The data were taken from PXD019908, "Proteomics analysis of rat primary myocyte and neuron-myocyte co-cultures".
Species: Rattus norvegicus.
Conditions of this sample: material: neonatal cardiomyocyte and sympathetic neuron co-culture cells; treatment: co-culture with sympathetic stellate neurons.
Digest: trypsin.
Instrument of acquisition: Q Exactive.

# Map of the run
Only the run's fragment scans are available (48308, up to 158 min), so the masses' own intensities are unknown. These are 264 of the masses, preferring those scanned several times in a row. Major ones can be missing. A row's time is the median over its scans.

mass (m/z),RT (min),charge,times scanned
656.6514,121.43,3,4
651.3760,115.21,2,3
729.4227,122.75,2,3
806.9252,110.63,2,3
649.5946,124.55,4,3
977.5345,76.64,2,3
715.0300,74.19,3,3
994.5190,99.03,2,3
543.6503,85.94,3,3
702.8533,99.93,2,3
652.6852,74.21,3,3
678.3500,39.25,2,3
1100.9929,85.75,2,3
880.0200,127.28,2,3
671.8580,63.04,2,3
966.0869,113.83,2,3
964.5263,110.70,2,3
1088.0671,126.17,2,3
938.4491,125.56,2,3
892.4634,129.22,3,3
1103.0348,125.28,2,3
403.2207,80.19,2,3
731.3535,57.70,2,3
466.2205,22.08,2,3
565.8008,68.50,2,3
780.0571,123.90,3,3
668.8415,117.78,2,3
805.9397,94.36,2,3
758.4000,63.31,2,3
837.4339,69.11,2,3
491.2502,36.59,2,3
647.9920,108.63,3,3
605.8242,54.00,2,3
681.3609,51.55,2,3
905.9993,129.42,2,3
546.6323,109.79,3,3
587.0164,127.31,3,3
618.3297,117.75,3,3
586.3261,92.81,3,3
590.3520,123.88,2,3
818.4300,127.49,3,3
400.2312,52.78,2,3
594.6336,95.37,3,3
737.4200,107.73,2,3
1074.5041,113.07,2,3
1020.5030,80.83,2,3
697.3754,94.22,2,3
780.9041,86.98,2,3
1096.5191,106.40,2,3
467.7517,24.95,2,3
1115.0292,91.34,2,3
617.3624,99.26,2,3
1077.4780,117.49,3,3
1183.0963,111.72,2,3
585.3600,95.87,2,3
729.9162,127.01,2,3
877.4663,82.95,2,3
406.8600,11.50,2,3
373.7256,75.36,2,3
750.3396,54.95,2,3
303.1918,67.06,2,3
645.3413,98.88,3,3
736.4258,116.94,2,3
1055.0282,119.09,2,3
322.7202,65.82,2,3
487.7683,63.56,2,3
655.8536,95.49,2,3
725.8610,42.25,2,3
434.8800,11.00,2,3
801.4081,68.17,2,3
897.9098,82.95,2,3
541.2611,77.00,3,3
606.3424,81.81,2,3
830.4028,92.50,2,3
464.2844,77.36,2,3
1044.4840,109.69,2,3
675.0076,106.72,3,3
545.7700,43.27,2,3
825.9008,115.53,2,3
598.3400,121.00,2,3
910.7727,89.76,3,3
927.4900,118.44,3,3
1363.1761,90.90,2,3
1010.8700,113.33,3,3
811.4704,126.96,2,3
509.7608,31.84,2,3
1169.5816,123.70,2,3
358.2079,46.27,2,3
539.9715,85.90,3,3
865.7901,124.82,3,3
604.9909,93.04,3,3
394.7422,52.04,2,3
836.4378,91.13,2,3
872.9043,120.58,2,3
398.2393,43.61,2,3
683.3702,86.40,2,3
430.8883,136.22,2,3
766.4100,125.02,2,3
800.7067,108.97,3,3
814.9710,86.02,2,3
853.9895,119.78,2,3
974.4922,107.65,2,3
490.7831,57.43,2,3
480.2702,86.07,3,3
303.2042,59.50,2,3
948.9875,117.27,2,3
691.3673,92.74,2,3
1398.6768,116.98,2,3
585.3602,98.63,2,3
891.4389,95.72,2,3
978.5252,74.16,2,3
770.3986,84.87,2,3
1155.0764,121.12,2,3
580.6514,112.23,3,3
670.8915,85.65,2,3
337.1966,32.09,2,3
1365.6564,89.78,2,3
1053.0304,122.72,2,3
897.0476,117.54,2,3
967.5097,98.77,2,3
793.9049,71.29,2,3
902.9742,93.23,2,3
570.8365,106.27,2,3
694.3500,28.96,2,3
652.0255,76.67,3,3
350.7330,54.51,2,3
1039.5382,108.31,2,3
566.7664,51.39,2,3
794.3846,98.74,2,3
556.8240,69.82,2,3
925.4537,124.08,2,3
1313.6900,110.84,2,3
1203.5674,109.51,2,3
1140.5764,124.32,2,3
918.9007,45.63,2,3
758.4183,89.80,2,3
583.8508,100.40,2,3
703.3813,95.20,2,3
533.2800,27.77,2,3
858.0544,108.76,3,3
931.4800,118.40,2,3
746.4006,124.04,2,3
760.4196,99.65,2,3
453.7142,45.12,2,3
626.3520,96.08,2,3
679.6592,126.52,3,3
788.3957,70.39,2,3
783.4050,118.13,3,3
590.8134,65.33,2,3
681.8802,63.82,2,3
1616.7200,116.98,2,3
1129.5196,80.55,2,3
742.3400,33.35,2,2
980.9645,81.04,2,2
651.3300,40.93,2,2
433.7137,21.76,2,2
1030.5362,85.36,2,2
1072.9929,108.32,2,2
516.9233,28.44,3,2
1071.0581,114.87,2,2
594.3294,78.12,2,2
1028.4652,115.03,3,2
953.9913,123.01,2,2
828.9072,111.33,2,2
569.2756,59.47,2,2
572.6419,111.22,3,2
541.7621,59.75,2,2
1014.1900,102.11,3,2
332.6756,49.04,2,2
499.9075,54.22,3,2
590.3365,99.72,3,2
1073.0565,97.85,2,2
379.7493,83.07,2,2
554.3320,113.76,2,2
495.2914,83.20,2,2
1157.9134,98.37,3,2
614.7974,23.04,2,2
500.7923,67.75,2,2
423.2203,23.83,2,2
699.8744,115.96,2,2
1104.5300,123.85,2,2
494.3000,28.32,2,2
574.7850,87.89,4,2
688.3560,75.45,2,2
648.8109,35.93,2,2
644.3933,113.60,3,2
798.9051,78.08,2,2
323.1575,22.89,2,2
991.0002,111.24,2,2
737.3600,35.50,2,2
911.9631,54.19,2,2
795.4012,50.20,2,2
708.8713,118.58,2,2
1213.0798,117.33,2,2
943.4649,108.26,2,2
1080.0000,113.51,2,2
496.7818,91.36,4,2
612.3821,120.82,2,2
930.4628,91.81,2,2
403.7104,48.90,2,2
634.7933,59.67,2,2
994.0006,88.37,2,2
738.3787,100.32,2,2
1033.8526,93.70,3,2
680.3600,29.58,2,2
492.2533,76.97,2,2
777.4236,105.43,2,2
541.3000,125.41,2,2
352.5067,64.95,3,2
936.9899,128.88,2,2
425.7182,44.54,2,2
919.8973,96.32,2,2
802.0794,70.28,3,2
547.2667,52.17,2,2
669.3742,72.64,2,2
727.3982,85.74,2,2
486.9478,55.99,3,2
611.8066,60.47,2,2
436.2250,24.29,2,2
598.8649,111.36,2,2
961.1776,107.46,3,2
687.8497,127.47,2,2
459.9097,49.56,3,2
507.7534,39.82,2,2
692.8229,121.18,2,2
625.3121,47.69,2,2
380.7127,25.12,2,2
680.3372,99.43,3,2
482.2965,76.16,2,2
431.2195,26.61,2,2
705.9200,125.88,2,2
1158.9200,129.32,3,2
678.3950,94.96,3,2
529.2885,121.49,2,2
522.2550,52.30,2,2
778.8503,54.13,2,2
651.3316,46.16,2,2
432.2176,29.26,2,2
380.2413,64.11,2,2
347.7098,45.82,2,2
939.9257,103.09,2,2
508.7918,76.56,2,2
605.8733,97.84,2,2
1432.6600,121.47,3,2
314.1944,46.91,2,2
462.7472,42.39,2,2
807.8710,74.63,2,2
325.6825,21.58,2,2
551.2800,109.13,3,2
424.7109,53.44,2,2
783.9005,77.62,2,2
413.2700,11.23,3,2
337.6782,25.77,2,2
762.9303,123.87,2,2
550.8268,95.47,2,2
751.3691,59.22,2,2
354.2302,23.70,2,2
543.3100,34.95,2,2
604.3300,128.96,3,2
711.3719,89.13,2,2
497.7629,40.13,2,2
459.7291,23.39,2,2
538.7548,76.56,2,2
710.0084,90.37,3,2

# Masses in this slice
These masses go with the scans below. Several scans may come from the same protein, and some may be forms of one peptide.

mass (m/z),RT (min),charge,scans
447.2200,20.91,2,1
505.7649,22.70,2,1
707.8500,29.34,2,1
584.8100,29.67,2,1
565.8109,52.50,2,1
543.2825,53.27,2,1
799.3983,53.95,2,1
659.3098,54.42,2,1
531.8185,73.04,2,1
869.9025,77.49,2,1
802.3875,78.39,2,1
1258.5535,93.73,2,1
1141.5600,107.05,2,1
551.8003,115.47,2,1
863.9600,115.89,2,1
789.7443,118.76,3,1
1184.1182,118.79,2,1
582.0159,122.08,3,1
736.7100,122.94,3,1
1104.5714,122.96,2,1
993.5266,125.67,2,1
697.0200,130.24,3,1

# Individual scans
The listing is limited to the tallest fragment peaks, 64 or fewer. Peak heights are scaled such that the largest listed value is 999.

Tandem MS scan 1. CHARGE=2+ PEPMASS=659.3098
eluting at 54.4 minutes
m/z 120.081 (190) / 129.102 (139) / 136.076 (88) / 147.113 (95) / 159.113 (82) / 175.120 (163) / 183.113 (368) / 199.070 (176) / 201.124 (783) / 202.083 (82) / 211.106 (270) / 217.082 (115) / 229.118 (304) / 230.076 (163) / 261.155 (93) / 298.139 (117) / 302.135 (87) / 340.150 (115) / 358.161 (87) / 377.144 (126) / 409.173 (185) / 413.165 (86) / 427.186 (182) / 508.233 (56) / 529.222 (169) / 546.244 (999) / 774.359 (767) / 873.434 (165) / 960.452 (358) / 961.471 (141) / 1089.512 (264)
Explained peaks:
| m/z | ion |
|---|---|
| 175.120 | y1 |
| 546.244 | y4 |
| 774.359 | y6 |
| 873.434 | y7 |
| 960.452 | y8 |
| 1089.512 | y9 |
| 229.118 | b2 |
| 358.161 | b3 |
| 529.222 | y4-NH3 |
| 211.106 | b2-H2O |
| 340.150 | b3-H2O |
| 427.186 | b4-H2O |
| 201.124 | a2 |
| 199.070 | internal ES-H2O |
| 217.082 | internal ES |
| 302.135 | internal SVD |
Assignment: EVESVDLPNC[Carbamidomethyl]R [99%]
Source protein: Serum paraoxonase/arylesterase 2 (Pon2, Q6AXM8)

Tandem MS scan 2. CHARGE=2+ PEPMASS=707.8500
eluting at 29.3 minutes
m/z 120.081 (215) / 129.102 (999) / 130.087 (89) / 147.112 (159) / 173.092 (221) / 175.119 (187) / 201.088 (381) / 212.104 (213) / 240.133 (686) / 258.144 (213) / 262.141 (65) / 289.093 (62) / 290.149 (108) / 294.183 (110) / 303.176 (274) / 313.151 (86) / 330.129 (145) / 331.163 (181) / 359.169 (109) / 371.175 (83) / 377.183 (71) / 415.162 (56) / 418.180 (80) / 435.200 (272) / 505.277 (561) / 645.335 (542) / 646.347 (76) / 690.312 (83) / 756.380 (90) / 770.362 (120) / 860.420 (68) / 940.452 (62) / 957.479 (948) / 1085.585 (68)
Explained peaks:
| m/z | ion |
|---|---|
| 147.112 | y1 |
| 435.200 | y3 |
| 645.335 | y5 |
| 860.420 | y7 |
| 957.479 | y8 |
| 1085.585 | y9 |
| 201.088 | b2 |
| 330.129 | b3 |
| 770.362 | b7 |
| 129.102 | y1-H2O |
| 130.087 | y1-NH3 |
| 258.144 | y2-NH3 |
| 418.180 | y3-NH3 |
| 940.452 | y8-NH3 |
| 173.092 | a2 |
| 289.093 | internal C[Carbamidomethyl]Q |
| 313.151 | internal PSQ |
| 371.175 | internal PIC[Carbamidomethyl] |
Assignment: AEEKPSQPIC[Carbamidomethyl]QK [99%]
Source protein: Transducin beta-like protein 2 (Tbl2, A6J0E6)

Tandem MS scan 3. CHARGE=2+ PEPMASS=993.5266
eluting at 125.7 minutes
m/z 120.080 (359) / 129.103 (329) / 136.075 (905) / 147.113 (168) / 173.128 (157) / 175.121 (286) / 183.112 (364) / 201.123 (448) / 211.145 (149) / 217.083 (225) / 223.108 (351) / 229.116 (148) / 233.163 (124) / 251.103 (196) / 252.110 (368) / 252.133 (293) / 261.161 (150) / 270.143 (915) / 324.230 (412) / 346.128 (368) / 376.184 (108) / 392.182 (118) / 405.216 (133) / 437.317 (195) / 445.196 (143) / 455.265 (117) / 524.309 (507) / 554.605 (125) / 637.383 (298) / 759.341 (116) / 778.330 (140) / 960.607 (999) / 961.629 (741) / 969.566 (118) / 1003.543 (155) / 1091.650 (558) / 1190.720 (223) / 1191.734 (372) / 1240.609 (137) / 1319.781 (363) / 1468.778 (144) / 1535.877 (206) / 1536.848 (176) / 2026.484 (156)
Explained peaks:
| m/z | ion |
|---|---|
| 147.113 | y1 |
| 524.309 | y4 |
| 637.383 | y5 |
| 960.607 | y8 |
| 1091.650 | y9 |
| 1190.720 | y10 |
| 1319.781 | y11 |
| 201.123 | b2 |
| 129.103 | y1-H2O |
| 183.112 | b2-H2O |
| 270.143 | b3-H2O |
| 778.330 | b7-H2O |
| 173.128 | a2 |
| 211.145 | internal PL |
| 217.083 | internal SE |
| 223.108 | internal SY-CO |
| 229.116 | internal EV |
| 251.103 | internal SY |
| 324.230 | internal PLL |
| 455.265 | internal MPLL |
| 136.075 | imm. Y |
Assignment: ISSYSEEVMPLLLTYLK [99%]
Source protein: Importin 4 (Predicted), isoform CRA_b (Ipo4, A6KH24)

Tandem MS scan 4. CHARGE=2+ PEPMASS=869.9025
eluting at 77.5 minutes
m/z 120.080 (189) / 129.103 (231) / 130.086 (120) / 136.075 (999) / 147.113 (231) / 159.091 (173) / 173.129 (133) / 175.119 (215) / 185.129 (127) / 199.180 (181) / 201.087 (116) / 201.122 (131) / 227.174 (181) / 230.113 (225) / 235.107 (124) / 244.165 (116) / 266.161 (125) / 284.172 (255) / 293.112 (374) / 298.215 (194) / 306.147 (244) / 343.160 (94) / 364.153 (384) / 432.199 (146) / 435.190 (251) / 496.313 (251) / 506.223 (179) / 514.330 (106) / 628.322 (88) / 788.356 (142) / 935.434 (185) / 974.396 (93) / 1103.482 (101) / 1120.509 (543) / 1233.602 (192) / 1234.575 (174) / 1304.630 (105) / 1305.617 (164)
Explained peaks:
| m/z | ion |
|---|---|
| 147.113 | y1 |
| 284.172 | y2 |
| 628.322 | y5 |
| 788.356 | y6 |
| 935.434 | y7 |
| 1120.509 | y9 |
| 1233.602 | y10 |
| 1304.630 | y11 |
| 306.147 | b3 |
| 435.190 | b4 |
| 506.223 | b5 |
| 129.103 | y1-H2O |
| 130.086 | y1-NH3 |
| 266.161 | y2-H2O |
| 1103.482 | y9-NH3 |
| 185.129 | internal AL |
| 201.087 | internal EA |
| 235.107 | internal AY |
| 364.153 | internal AYE |
| 120.080 | imm. F |
| 136.075 | imm. Y |
Assignment: AAYEALGQFC[Carbamidomethyl]C[Carbamidomethyl]ALHK [99%]
Source protein: Importin 4 (Predicted), isoform CRA_b (Ipo4, A6KH24)

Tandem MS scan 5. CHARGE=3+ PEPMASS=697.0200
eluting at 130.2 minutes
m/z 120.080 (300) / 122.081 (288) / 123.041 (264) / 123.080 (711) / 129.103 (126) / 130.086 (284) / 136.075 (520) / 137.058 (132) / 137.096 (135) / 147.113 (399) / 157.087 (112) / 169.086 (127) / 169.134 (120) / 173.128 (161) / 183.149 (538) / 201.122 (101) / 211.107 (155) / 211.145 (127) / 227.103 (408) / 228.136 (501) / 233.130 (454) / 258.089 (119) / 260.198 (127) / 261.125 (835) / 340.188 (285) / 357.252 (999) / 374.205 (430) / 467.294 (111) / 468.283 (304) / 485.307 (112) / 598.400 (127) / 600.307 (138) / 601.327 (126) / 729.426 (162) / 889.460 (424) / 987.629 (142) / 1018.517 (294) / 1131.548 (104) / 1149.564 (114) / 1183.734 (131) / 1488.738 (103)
Explained peaks:
| m/z | ion |
|---|---|
| 147.113 | y1 |
| 260.198 | y2 |
| 357.252 | y3 |
| 485.307 | y4 |
| 598.400 | y5 |
| 729.426 | y6 |
| 889.460 | y7 |
| 1018.517 | y8 |
| 1149.564 | y9 |
| 1488.738 | y12 |
| 228.136 | b2 |
| 601.327 | b5 |
| 129.103 | y1-H2O |
| 130.086 | y1-NH3 |
| 468.283 | y4-NH3 |
| 1131.548 | y9-H2O |
| 211.107 | b2-NH3 |
| 183.149 | internal LP-CO |
| 211.145 | internal LP |
| 227.103 | internal PE |
| 233.130 | internal PY-CO |
| 261.125 | internal PY |
| 340.188 | internal LPE |
| 600.307 | internal PYLPE |
| 136.075 | imm. Y |
Assignment: VQPYLPELMEC[Carbamidomethyl]MLQPLK [99%]
Source protein: Importin 4 (Predicted), isoform CRA_b (Ipo4, A6KH24)

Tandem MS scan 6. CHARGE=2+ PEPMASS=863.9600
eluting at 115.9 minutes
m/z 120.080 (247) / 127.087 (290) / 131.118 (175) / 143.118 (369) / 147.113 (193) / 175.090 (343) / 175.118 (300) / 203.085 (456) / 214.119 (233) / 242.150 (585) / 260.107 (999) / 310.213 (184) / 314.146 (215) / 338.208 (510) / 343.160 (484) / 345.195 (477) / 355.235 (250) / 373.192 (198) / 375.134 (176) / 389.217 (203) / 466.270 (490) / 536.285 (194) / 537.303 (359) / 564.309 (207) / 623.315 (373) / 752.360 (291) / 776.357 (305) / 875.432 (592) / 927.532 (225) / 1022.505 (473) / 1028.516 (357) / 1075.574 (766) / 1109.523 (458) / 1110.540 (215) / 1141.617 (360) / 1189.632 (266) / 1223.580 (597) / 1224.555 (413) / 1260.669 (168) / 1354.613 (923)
Explained peaks:
| m/z | ion |
|---|---|
| 147.113 | y1 |
| 389.217 | y4 |
| 536.285 | y5 |
| 623.315 | y6 |
| 752.360 | y7 |
| 1075.574 | y10 |
| 338.208 | b3 |
| 466.270 | b4 |
| 537.303 | b5 |
| 310.213 | a3 |
| 355.235 | internal LLQ |
| 120.080 | imm. F |
Assignment: [Gln->pyro-Glu]-QLLQADPILESFGNAK [90%]
Source protein: Myosin-10 (Myh10, Q9JLT0) (or a close relative)

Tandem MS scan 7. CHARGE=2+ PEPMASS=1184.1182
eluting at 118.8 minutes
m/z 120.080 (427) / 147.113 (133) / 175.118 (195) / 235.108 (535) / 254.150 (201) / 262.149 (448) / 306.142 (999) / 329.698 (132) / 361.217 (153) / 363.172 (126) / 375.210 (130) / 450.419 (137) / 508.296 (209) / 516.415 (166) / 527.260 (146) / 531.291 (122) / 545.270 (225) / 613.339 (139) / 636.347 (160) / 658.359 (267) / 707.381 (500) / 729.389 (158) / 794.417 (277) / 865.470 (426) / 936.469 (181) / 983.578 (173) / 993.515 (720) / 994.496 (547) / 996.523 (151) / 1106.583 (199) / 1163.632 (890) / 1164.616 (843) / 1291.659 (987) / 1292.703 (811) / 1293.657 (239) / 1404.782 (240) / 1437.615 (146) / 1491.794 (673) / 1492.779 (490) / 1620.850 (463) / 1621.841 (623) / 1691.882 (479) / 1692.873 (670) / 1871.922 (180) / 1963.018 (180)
Explained peaks:
| m/z | ion |
|---|---|
| 175.118 | y1 |
| 262.149 | y2 |
| 361.217 | y3 |
| 508.296 | y4 |
| 636.347 | y5 |
| 707.381 | y6 |
| 794.417 | y7 |
| 993.515 | y10 |
| 1106.583 | y11 |
| 1163.632 | y12 |
| 1291.659 | y13 |
| 1404.782 | y14 |
| 1491.794 | y15 |
| 1620.850 | y16 |
| 1691.882 | y17 |
| 1963.018 | y20 |
| 235.108 | b2 |
| 306.142 | b3 |
| 545.270 | b6-H2O |
| 658.359 | b7-H2O |
| 729.389 | b8-H2O |
| 120.080 | imm. F |
| 1621.841 | y16+i |
| 1692.873 | y17+i |
Assignment: SFAVGTLAESIQGLGAASAQFVSR [99%]
Source protein: Importin 4 (Predicted), isoform CRA_b (Ipo4, A6KH24)

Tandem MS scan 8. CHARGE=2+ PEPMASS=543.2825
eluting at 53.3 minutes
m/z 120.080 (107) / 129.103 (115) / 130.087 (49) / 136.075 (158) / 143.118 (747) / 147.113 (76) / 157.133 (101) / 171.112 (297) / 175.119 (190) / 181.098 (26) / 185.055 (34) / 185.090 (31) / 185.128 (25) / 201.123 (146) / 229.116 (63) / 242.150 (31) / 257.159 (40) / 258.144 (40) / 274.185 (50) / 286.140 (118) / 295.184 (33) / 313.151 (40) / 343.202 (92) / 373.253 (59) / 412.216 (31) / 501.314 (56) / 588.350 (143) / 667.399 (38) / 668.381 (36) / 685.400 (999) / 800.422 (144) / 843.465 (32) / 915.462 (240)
Explained peaks:
| m/z | ion |
|---|---|
| 175.119 | y1 |
| 274.185 | y2 |
| 373.253 | y3 |
| 501.314 | y4 |
| 588.350 | y5 |
| 685.400 | y6 |
| 343.202 | y6²⁺ |
| 800.422 | y7 |
| 915.462 | y8 |
| 171.112 | b2 |
| 286.140 | b3 |
| 257.159 | y2-NH3 |
| 667.399 | y6-H2O |
| 668.381 | y6-NH3 |
| 143.118 | a2 |
| 258.144 | a3 |
| 185.090 | internal PS |
| 201.123 | internal LD-CO |
| 229.116 | internal LD |
| 313.151 | internal PSQ |
| 412.216 | internal PSQV |
Assignment: GLDDPSQVVR [99%]
Source protein: Importin 4 (Predicted), isoform CRA_b (Ipo4, A6KH24)

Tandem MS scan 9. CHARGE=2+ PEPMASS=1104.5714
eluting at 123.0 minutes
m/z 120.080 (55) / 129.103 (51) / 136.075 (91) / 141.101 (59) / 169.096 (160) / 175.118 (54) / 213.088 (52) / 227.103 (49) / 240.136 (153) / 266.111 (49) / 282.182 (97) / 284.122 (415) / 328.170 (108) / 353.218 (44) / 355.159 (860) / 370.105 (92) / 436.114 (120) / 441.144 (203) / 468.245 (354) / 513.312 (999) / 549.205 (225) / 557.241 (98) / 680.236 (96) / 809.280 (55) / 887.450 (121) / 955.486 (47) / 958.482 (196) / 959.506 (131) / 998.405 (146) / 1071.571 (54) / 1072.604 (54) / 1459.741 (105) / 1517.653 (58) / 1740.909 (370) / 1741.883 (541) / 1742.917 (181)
Explained peaks:
| m/z | ion |
|---|---|
| 175.118 | y1 |
| 513.312 | y4 |
| 887.450 | y8 |
| 958.482 | y9 |
| 1071.571 | y10 |
| 1459.741 | y13 |
| 1740.909 | y16 |
| 213.088 | b2 |
| 284.122 | b3 |
| 355.159 | b4 |
| 468.245 | b5 |
| 266.111 | b3-H2O |
| 141.101 | internal PA-CO |
| 169.096 | internal PA |
| 282.182 | internal ALP |
| 353.218 | internal PAAL |
Assignment: DPAALPALC[Carbamidomethyl]DLLASATDPQIR [99%]
Source protein: Importin 4 (Predicted), isoform CRA_b (Ipo4, A6KH24)

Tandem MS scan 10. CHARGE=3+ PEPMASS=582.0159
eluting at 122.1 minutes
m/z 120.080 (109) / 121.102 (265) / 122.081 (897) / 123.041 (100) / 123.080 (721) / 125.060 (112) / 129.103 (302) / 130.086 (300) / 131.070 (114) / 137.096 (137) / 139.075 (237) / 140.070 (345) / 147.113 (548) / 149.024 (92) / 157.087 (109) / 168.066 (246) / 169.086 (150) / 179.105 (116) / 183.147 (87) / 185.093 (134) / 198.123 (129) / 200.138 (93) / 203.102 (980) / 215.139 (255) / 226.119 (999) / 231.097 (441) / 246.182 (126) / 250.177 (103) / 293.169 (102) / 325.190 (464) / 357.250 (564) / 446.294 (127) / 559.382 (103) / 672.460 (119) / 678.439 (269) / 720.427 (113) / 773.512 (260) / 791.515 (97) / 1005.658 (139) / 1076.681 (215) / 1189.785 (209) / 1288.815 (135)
Explained peaks:
| m/z | ion |
|---|---|
| 147.113 | y1 |
| 357.250 | y3 |
| 678.439 | y6 |
| 791.515 | y7 |
| 1005.658 | y9 |
| 1076.681 | y10 |
| 1189.785 | y11 |
| 1288.815 | y12 |
| 231.097 | b2 |
| 129.103 | y1-H2O |
| 130.086 | y1-NH3 |
| 203.102 | a2 |
| 325.190 | internal PQV |
Assignment: TEPQVLATLLHALPLK [99%]
Source protein: Importin 4 (Predicted), isoform CRA_b (Ipo4, A6KH24)

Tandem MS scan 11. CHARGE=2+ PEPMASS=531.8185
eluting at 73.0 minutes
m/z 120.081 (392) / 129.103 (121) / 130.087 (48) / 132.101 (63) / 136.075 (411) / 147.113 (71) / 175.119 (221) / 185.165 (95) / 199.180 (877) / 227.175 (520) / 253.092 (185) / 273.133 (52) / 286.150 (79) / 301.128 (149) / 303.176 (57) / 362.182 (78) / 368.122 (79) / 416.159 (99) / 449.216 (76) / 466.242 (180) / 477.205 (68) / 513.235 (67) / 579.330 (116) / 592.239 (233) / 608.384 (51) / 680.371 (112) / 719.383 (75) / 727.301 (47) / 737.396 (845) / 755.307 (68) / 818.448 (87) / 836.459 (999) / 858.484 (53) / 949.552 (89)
Explained peaks:
| m/z | ion |
|---|---|
| 175.119 | y1 |
| 303.176 | y2 |
| 466.242 | y3 |
| 579.330 | y4 |
| 680.371 | y5 |
| 737.396 | y6 |
| 836.459 | y7 |
| 949.552 | y8 |
| 227.175 | b2 |
| 286.150 | y2-NH3 |
| 449.216 | y3-NH3 |
| 719.383 | y6-H2O |
| 818.448 | y7-H2O |
| 199.180 | a2 |
| 136.075 | imm. Y |
Assignment: LLVGTLYQR [99%]
Source protein: Serum paraoxonase/arylesterase 2 (Pon2, Q6AXM8)

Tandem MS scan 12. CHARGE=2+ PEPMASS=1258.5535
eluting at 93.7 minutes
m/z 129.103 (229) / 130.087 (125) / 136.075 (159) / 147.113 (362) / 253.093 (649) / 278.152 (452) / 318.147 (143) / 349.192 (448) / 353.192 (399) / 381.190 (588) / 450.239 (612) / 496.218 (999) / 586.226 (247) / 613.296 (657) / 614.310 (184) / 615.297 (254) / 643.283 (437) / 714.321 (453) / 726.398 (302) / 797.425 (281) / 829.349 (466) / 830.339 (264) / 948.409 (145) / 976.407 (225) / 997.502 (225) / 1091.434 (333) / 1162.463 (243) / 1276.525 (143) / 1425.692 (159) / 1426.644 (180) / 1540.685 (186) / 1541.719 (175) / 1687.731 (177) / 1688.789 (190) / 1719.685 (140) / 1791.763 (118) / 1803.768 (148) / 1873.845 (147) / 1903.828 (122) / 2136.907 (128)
Explained peaks:
| m/z | ion |
|---|---|
| 147.113 | y1 |
| 278.152 | y2 |
| 349.192 | y3 |
| 450.239 | y4 |
| 613.296 | y5 |
| 726.398 | y6 |
| 797.425 | y7 |
| 997.502 | y9 |
| 1425.692 | y13 |
| 1540.685 | y14 |
| 1687.731 | y15 |
| 1873.845 | y17 |
| 381.190 | b4 |
| 496.218 | b5 |
| 643.283 | b6 |
| 714.321 | b7 |
| 829.349 | b8 |
| 976.407 | b9 |
| 1091.434 | b10 |
| 1162.463 | b11 |
| 1276.525 | b12 |
| 1719.685 | b16 |
| 1903.828 | b18 |
| 129.103 | y1-H2O |
| 130.087 | y1-NH3 |
| 353.192 | a4 |
| 253.093 | internal HD |
| 136.075 | imm. Y |
Assignment: GSVHDFADFDANQDAEALYTAMK [99%]
Source protein: Annexin A6 (Anxa6, P48037)

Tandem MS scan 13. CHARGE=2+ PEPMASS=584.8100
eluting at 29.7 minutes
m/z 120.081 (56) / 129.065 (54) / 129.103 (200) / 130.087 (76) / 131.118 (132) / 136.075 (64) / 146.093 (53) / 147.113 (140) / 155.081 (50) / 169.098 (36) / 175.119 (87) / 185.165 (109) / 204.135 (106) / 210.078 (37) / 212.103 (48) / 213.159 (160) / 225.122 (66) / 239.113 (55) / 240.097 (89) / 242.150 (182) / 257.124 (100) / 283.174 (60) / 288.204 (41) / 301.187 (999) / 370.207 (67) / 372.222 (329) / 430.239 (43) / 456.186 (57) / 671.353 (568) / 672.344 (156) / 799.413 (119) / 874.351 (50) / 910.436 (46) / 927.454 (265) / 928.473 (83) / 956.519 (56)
Explained peaks:
| m/z | ion |
|---|---|
| 175.119 | y1 |
| 288.204 | y2 |
| 799.413 | y7 |
| 129.065 | b2 |
| 242.150 | b3 |
| 370.207 | b5 |
| 910.436 | y9-NH3 |
Assignment: GALAGPMDPALR [85%] or something unlisted [15%]
Source protein: Histone deacetylase (Hdac5, A0A8I6G4R8)

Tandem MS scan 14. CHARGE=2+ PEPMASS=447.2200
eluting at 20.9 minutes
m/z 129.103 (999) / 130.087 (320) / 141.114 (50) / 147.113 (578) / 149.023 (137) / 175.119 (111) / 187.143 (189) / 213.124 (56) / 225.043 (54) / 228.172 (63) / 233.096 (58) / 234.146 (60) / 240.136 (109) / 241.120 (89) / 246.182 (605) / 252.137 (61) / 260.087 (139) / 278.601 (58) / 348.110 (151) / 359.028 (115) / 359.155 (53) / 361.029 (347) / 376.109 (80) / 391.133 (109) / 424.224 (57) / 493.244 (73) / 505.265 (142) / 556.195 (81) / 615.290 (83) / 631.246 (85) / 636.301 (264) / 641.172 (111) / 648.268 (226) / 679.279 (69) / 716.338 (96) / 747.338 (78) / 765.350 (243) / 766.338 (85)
Explained peaks:
| m/z | ion |
|---|---|
| 147.113 | y1 |
| 246.182 | y2 |
| 505.265 | y5 |
| 636.301 | y6 |
| 765.350 | y7 |
| 648.268 | b6 |
| 747.338 | b7 |
| 129.103 | y1-H2O |
| 130.087 | y1-NH3 |
| 228.172 | y2-H2O |
| 240.136 | b2-H2O |
| 241.120 | b2-NH3 |
| 631.246 | b6-NH3 |
| 260.087 | internal SGD |
| 359.155 | internal SGDV |
| 391.133 | internal MSGD |
Assignment: KEMSGDVK [90%]
Source protein: Annexin A6 (Anxa6, P48037)

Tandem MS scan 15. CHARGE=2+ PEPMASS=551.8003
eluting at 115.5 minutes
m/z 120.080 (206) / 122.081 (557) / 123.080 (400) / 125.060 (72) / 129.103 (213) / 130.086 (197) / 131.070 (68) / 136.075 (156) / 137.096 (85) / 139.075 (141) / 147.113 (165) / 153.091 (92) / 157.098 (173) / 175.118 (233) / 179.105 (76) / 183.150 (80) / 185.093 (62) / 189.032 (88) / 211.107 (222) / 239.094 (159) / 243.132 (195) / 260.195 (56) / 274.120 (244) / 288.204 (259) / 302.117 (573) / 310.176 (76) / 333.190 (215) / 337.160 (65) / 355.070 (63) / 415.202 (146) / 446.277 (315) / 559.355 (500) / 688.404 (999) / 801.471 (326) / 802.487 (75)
Explained peaks:
| m/z | ion |
|---|---|
| 175.118 | y1 |
| 333.190 | y3 |
| 446.277 | y4 |
| 559.355 | y5 |
| 688.404 | y6 |
| 801.471 | y7 |
| 189.032 | b1 |
| 302.117 | b2 |
| 415.202 | b3 |
| 274.120 | a2 |
| 243.132 | internal IE |
Assignment: [Formyl]-C[Carbamidomethyl]LIEILASR [90%]
Source protein: Annexin A6 (Anxa6, P48037) (or a close relative)

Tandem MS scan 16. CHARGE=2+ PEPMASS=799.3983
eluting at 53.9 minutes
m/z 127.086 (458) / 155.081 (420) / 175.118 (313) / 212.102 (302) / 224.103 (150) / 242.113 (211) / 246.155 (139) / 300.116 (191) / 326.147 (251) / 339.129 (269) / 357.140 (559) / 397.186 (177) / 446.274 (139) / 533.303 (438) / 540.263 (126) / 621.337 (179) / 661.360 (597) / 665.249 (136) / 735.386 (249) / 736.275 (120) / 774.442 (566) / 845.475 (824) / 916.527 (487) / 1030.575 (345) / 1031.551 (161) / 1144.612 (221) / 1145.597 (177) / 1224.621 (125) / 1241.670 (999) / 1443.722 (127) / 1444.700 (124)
Explained peaks:
| m/z | ion |
|---|---|
| 175.118 | y1 |
| 246.155 | y2 |
| 446.274 | y4 |
| 533.303 | y5 |
| 661.360 | y6 |
| 774.442 | y7 |
| 845.475 | y8 |
| 916.527 | y9 |
| 1030.575 | y10 |
| 1144.612 | y11 |
| 1241.670 | y12 |
| 621.337 | y12²⁺ |
| 1443.722 | y14 |
| 155.081 | b2 |
| 242.113 | b3 |
| 357.140 | b4 |
| 1224.621 | y12-NH3 |
| 224.103 | b3-H2O |
| 339.129 | b4-H2O |
| 665.249 | b7-NH3 |
| 736.275 | b8-NH3 |
| 127.086 | a2 |
| 212.102 | internal PN |
| 300.116 | internal PSD |
| 326.147 | internal PNN |
| 397.186 | internal PNNA |
Assignment: GPSDPNNAALQSSLAR [99%]
Source protein: Importin 4 (Predicted), isoform CRA_b (Ipo4, A6KH24)

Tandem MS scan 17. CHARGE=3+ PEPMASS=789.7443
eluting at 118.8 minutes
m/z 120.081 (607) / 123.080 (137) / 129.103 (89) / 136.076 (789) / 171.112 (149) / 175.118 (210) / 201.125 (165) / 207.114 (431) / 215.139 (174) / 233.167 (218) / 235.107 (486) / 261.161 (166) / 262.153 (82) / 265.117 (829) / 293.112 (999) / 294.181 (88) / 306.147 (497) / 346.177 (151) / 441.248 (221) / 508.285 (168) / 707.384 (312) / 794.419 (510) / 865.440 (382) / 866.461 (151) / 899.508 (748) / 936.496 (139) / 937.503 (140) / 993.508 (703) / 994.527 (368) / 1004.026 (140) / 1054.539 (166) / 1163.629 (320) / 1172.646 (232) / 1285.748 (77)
Same neutral mass as scan 7, in a different charge state and at about the same time. Recurring here: scan 7's b3, y1, y2, y4, y6, y7, y10 and y12.
Explained peaks:
| m/z | ion |
|---|---|
| 175.118 | y1 |
| 262.153 | y2 |
| 508.285 | y4 |
| 707.384 | y6 |
| 794.419 | y7 |
| 865.440 | y8 |
| 936.496 | y9 |
| 993.508 | y10 |
| 1163.629 | y12 |
| 235.107 | b2 |
| 306.147 | b3 |
| 207.114 | a2 |
| 171.112 | internal AV |
| 201.125 | internal SI |
| 215.139 | internal TL |
| 120.081 | imm. F |
| 937.503 | y9+i |
Assignment: SFAVGTLAESIQGLGAASAQFVSR [90%]
Source protein: Importin 4 (Predicted), isoform CRA_b (Ipo4, A6KH24)

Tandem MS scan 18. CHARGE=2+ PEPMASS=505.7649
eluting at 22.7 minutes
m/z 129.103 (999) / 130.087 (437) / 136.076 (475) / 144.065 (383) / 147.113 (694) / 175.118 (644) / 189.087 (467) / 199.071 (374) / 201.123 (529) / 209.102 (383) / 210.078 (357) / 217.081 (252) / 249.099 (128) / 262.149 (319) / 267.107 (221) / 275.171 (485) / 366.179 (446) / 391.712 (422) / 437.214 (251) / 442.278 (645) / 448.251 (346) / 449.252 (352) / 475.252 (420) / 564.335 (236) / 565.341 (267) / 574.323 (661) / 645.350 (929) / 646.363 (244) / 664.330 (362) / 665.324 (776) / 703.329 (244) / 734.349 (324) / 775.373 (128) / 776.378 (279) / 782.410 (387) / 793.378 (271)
Explained peaks:
| m/z | ion |
|---|---|
| 147.113 | y1 |
| 275.171 | y3 |
| 475.252 | y5 |
| 574.323 | y6 |
| 645.350 | y7 |
| 782.410 | y8 |
| 391.712 | y8²⁺ |
| 366.179 | b3 |
| 437.214 | b4 |
| 793.378 | b8 |
| 129.103 | y1-H2O |
| 130.087 | y1-NH3 |
| 775.373 | b8-H2O |
| 201.123 | a2 |
| 209.102 | internal HA |
| 249.099 | internal EH-H2O |
| 267.107 | internal EH |
Assignment: VEHAVAEGAK [99%]
Source protein: Serine/threonine-protein kinase N1 (Pkn1, Q63433)

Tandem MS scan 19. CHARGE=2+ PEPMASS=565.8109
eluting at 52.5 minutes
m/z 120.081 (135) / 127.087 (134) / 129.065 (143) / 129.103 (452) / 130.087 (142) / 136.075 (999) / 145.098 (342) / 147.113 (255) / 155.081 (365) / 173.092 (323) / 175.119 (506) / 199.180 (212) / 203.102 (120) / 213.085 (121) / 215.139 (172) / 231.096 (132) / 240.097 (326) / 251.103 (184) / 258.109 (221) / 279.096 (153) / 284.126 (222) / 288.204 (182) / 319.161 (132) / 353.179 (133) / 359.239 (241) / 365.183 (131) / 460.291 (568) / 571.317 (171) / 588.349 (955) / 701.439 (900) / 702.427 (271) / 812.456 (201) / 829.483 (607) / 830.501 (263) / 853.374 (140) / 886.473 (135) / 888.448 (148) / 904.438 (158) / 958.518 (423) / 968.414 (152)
Explained peaks:
| m/z | ion |
|---|---|
| 175.119 | y1 |
| 288.204 | y2 |
| 359.239 | y3 |
| 460.291 | y4 |
| 588.349 | y5 |
| 701.439 | y6 |
| 829.483 | y7 |
| 958.518 | y8 |
| 173.092 | b2 |
| 571.317 | y5-NH3 |
| 812.456 | y7-NH3 |
| 155.081 | b2-H2O |
| 284.126 | b3-H2O |
| 145.098 | a2 |
| 203.102 | internal TE-CO |
| 213.085 | internal TE-H2O |
| 231.096 | internal TE |
| 240.097 | internal EQ-H2O |
| 258.109 | internal EQ |
Assignment: ATEQLQTALR [99%]
Source protein: Importin 4 (Predicted), isoform CRA_b (Ipo4, A6KH24)

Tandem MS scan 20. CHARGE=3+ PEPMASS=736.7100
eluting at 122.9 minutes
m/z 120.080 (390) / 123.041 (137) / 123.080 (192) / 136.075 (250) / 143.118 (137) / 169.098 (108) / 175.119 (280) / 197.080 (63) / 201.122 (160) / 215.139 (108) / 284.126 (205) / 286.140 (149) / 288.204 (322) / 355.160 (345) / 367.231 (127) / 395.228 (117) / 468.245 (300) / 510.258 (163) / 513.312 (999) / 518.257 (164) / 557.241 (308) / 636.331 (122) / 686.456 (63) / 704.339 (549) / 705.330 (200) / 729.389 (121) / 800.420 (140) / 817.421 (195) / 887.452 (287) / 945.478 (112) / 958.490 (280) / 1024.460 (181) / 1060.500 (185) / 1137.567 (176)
The same neutral mass as scan 9, in a different charge state and at about the same time. Recurring here: that scan's b3, b4, b5, y1, y4, y8 and y9.
Explained peaks:
| m/z | ion |
|---|---|
| 175.119 | y1 |
| 288.204 | y2 |
| 513.312 | y4 |
| 729.389 | y6 |
| 800.420 | y7 |
| 887.452 | y8 |
| 958.490 | y9 |
| 284.126 | b3 |
| 355.160 | b4 |
| 468.245 | b5 |
| 636.331 | b7 |
| 1024.460 | b10 |
| 1137.567 | b11 |
| 169.098 | internal PA |
| 557.241 | internal PALC[Carbamidomethyl]D |
Assignment: DPAALPALC[Carbamidomethyl]DLLASATDPQIR [90%]
Source protein: Importin 4 (Predicted), isoform CRA_b (Ipo4, A6KH24)

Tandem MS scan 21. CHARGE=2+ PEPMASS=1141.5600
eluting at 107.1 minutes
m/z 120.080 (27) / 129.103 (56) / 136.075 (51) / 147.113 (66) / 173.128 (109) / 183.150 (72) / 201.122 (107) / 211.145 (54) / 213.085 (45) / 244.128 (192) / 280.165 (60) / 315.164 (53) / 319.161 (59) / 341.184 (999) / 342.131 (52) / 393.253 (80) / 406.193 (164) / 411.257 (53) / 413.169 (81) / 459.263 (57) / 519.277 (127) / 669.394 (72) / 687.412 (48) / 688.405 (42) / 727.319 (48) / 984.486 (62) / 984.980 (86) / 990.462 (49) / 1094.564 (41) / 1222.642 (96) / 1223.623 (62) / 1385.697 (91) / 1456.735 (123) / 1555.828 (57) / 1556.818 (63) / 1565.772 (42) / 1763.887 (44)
Explained peaks: no ion series assigned
Assignment: unidentified

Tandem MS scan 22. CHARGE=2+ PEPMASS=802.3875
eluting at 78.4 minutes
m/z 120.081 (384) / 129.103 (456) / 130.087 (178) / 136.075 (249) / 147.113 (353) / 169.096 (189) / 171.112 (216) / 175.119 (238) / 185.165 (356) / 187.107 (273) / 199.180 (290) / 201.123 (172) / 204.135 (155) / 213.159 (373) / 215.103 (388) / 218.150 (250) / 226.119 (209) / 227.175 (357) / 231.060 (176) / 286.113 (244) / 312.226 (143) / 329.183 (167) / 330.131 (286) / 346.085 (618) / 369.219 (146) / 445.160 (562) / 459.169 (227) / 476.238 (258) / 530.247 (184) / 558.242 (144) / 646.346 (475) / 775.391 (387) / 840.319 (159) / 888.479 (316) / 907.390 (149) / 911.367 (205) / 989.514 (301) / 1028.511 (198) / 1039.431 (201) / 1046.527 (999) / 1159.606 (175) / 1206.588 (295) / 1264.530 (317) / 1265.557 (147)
Explained peaks:
| m/z | ion |
|---|---|
| 147.113 | y1 |
| 218.150 | y2 |
| 476.238 | y4 |
| 646.346 | y6 |
| 775.391 | y7 |
| 888.479 | y8 |
| 989.514 | y9 |
| 1046.527 | y10 |
| 1159.606 | y11 |
| 215.103 | b2 |
| 330.131 | b3 |
| 445.160 | b4 |
| 558.242 | b5 |
| 129.103 | y1-H2O |
| 130.087 | y1-NH3 |
| 201.123 | y2-NH3 |
| 329.183 | y3-H2O |
| 1028.511 | y10-H2O |
| 187.107 | a2 |
| 530.247 | a5 |
| 171.112 | internal LG |
| 231.060 | internal DD |
Assignment: VDDDLGTIEGLEEAK [99%]
Source protein: Myosin-10 (Myh10, Q9JLT0)

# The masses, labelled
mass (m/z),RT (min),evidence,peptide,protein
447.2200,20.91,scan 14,KEMSGDVK,Anxa6
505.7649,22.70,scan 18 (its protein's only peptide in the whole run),VEHAVAEGAK,Pkn1 (rests on one peptide)
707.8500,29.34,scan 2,AEEKPSQPIC[Carbamidomethyl]QK,Tbl2
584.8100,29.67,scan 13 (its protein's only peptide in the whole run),GALAGPMDPALR,Hdac5 (rests on one peptide)
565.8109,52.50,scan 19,ATEQLQTALR,Ipo4
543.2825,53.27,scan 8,GLDDPSQVVR,Ipo4
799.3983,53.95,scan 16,GPSDPNNAALQSSLAR,Ipo4
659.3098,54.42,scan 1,EVESVDLPNC[Carbamidomethyl]R,Pon2
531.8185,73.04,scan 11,LLVGTLYQR,Pon2
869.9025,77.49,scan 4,AAYEALGQFC[Carbamidomethyl]C[Carbamidomethyl]ALHK,Ipo4
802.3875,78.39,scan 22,VDDDLGTIEGLEEAK,Myh10
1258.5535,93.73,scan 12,GSVHDFADFDANQDAEALYTAMK,Anxa6
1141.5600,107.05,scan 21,unassigned,-
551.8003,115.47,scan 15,[Formyl]-C[Carbamidomethyl]LIEILASR,Anxa6 (or a close relative)
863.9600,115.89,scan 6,[Gln->pyro-Glu]-QLLQADPILESFGNAK,Myh10 (or a close relative)
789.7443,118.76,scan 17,SFAVGTLAESIQGLGAASAQFVSR,Ipo4
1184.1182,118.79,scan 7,SFAVGTLAESIQGLGAASAQFVSR,Ipo4
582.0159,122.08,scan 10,TEPQVLATLLHALPLK,Ipo4
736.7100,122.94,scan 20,DPAALPALC[Carbamidomethyl]DLLASATDPQIR,Ipo4
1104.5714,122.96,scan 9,DPAALPALC[Carbamidomethyl]DLLASATDPQIR,Ipo4
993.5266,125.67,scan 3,ISSYSEEVMPLLLTYLK,Ipo4
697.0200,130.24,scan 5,VQPYLPELMEC[Carbamidomethyl]MLQPLK,Ipo4

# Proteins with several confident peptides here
- Scans 1 and 11: 2 peptides of Serum paraoxonase/arylesterase 2 (Pon2, Q6AXM8). These scans cover residues 33-43 and 340-348 of its 354 residues.
- Scans 3, 4, 5, 7, 8, 9, 10, 16, 17, 19 and 20: 9 peptides of Importin 4 (Predicted), isoform CRA_b (Ipo4, A6KH24). These scans cover residues 24-54, 402-411, 429-445, 473-489, 717-731, 736-751, 876-899 and 977-992 of its 1081 residues.
- Scans 6 and 22: 2 peptides of Myosin-10 (Myh10, Q9JLT0). These scans cover residues 217-232 and 1380-1394 of its 1976 residues. 1 of the peptides could also come from a close relative.
- Scans 12, 14 and 15: 3 peptides of Annexin A6 (Anxa6, P48037). These scans cover residues 12-34, 114-122 and 580-587 of its 673 residues. 1 of the peptides could also come from a close relative.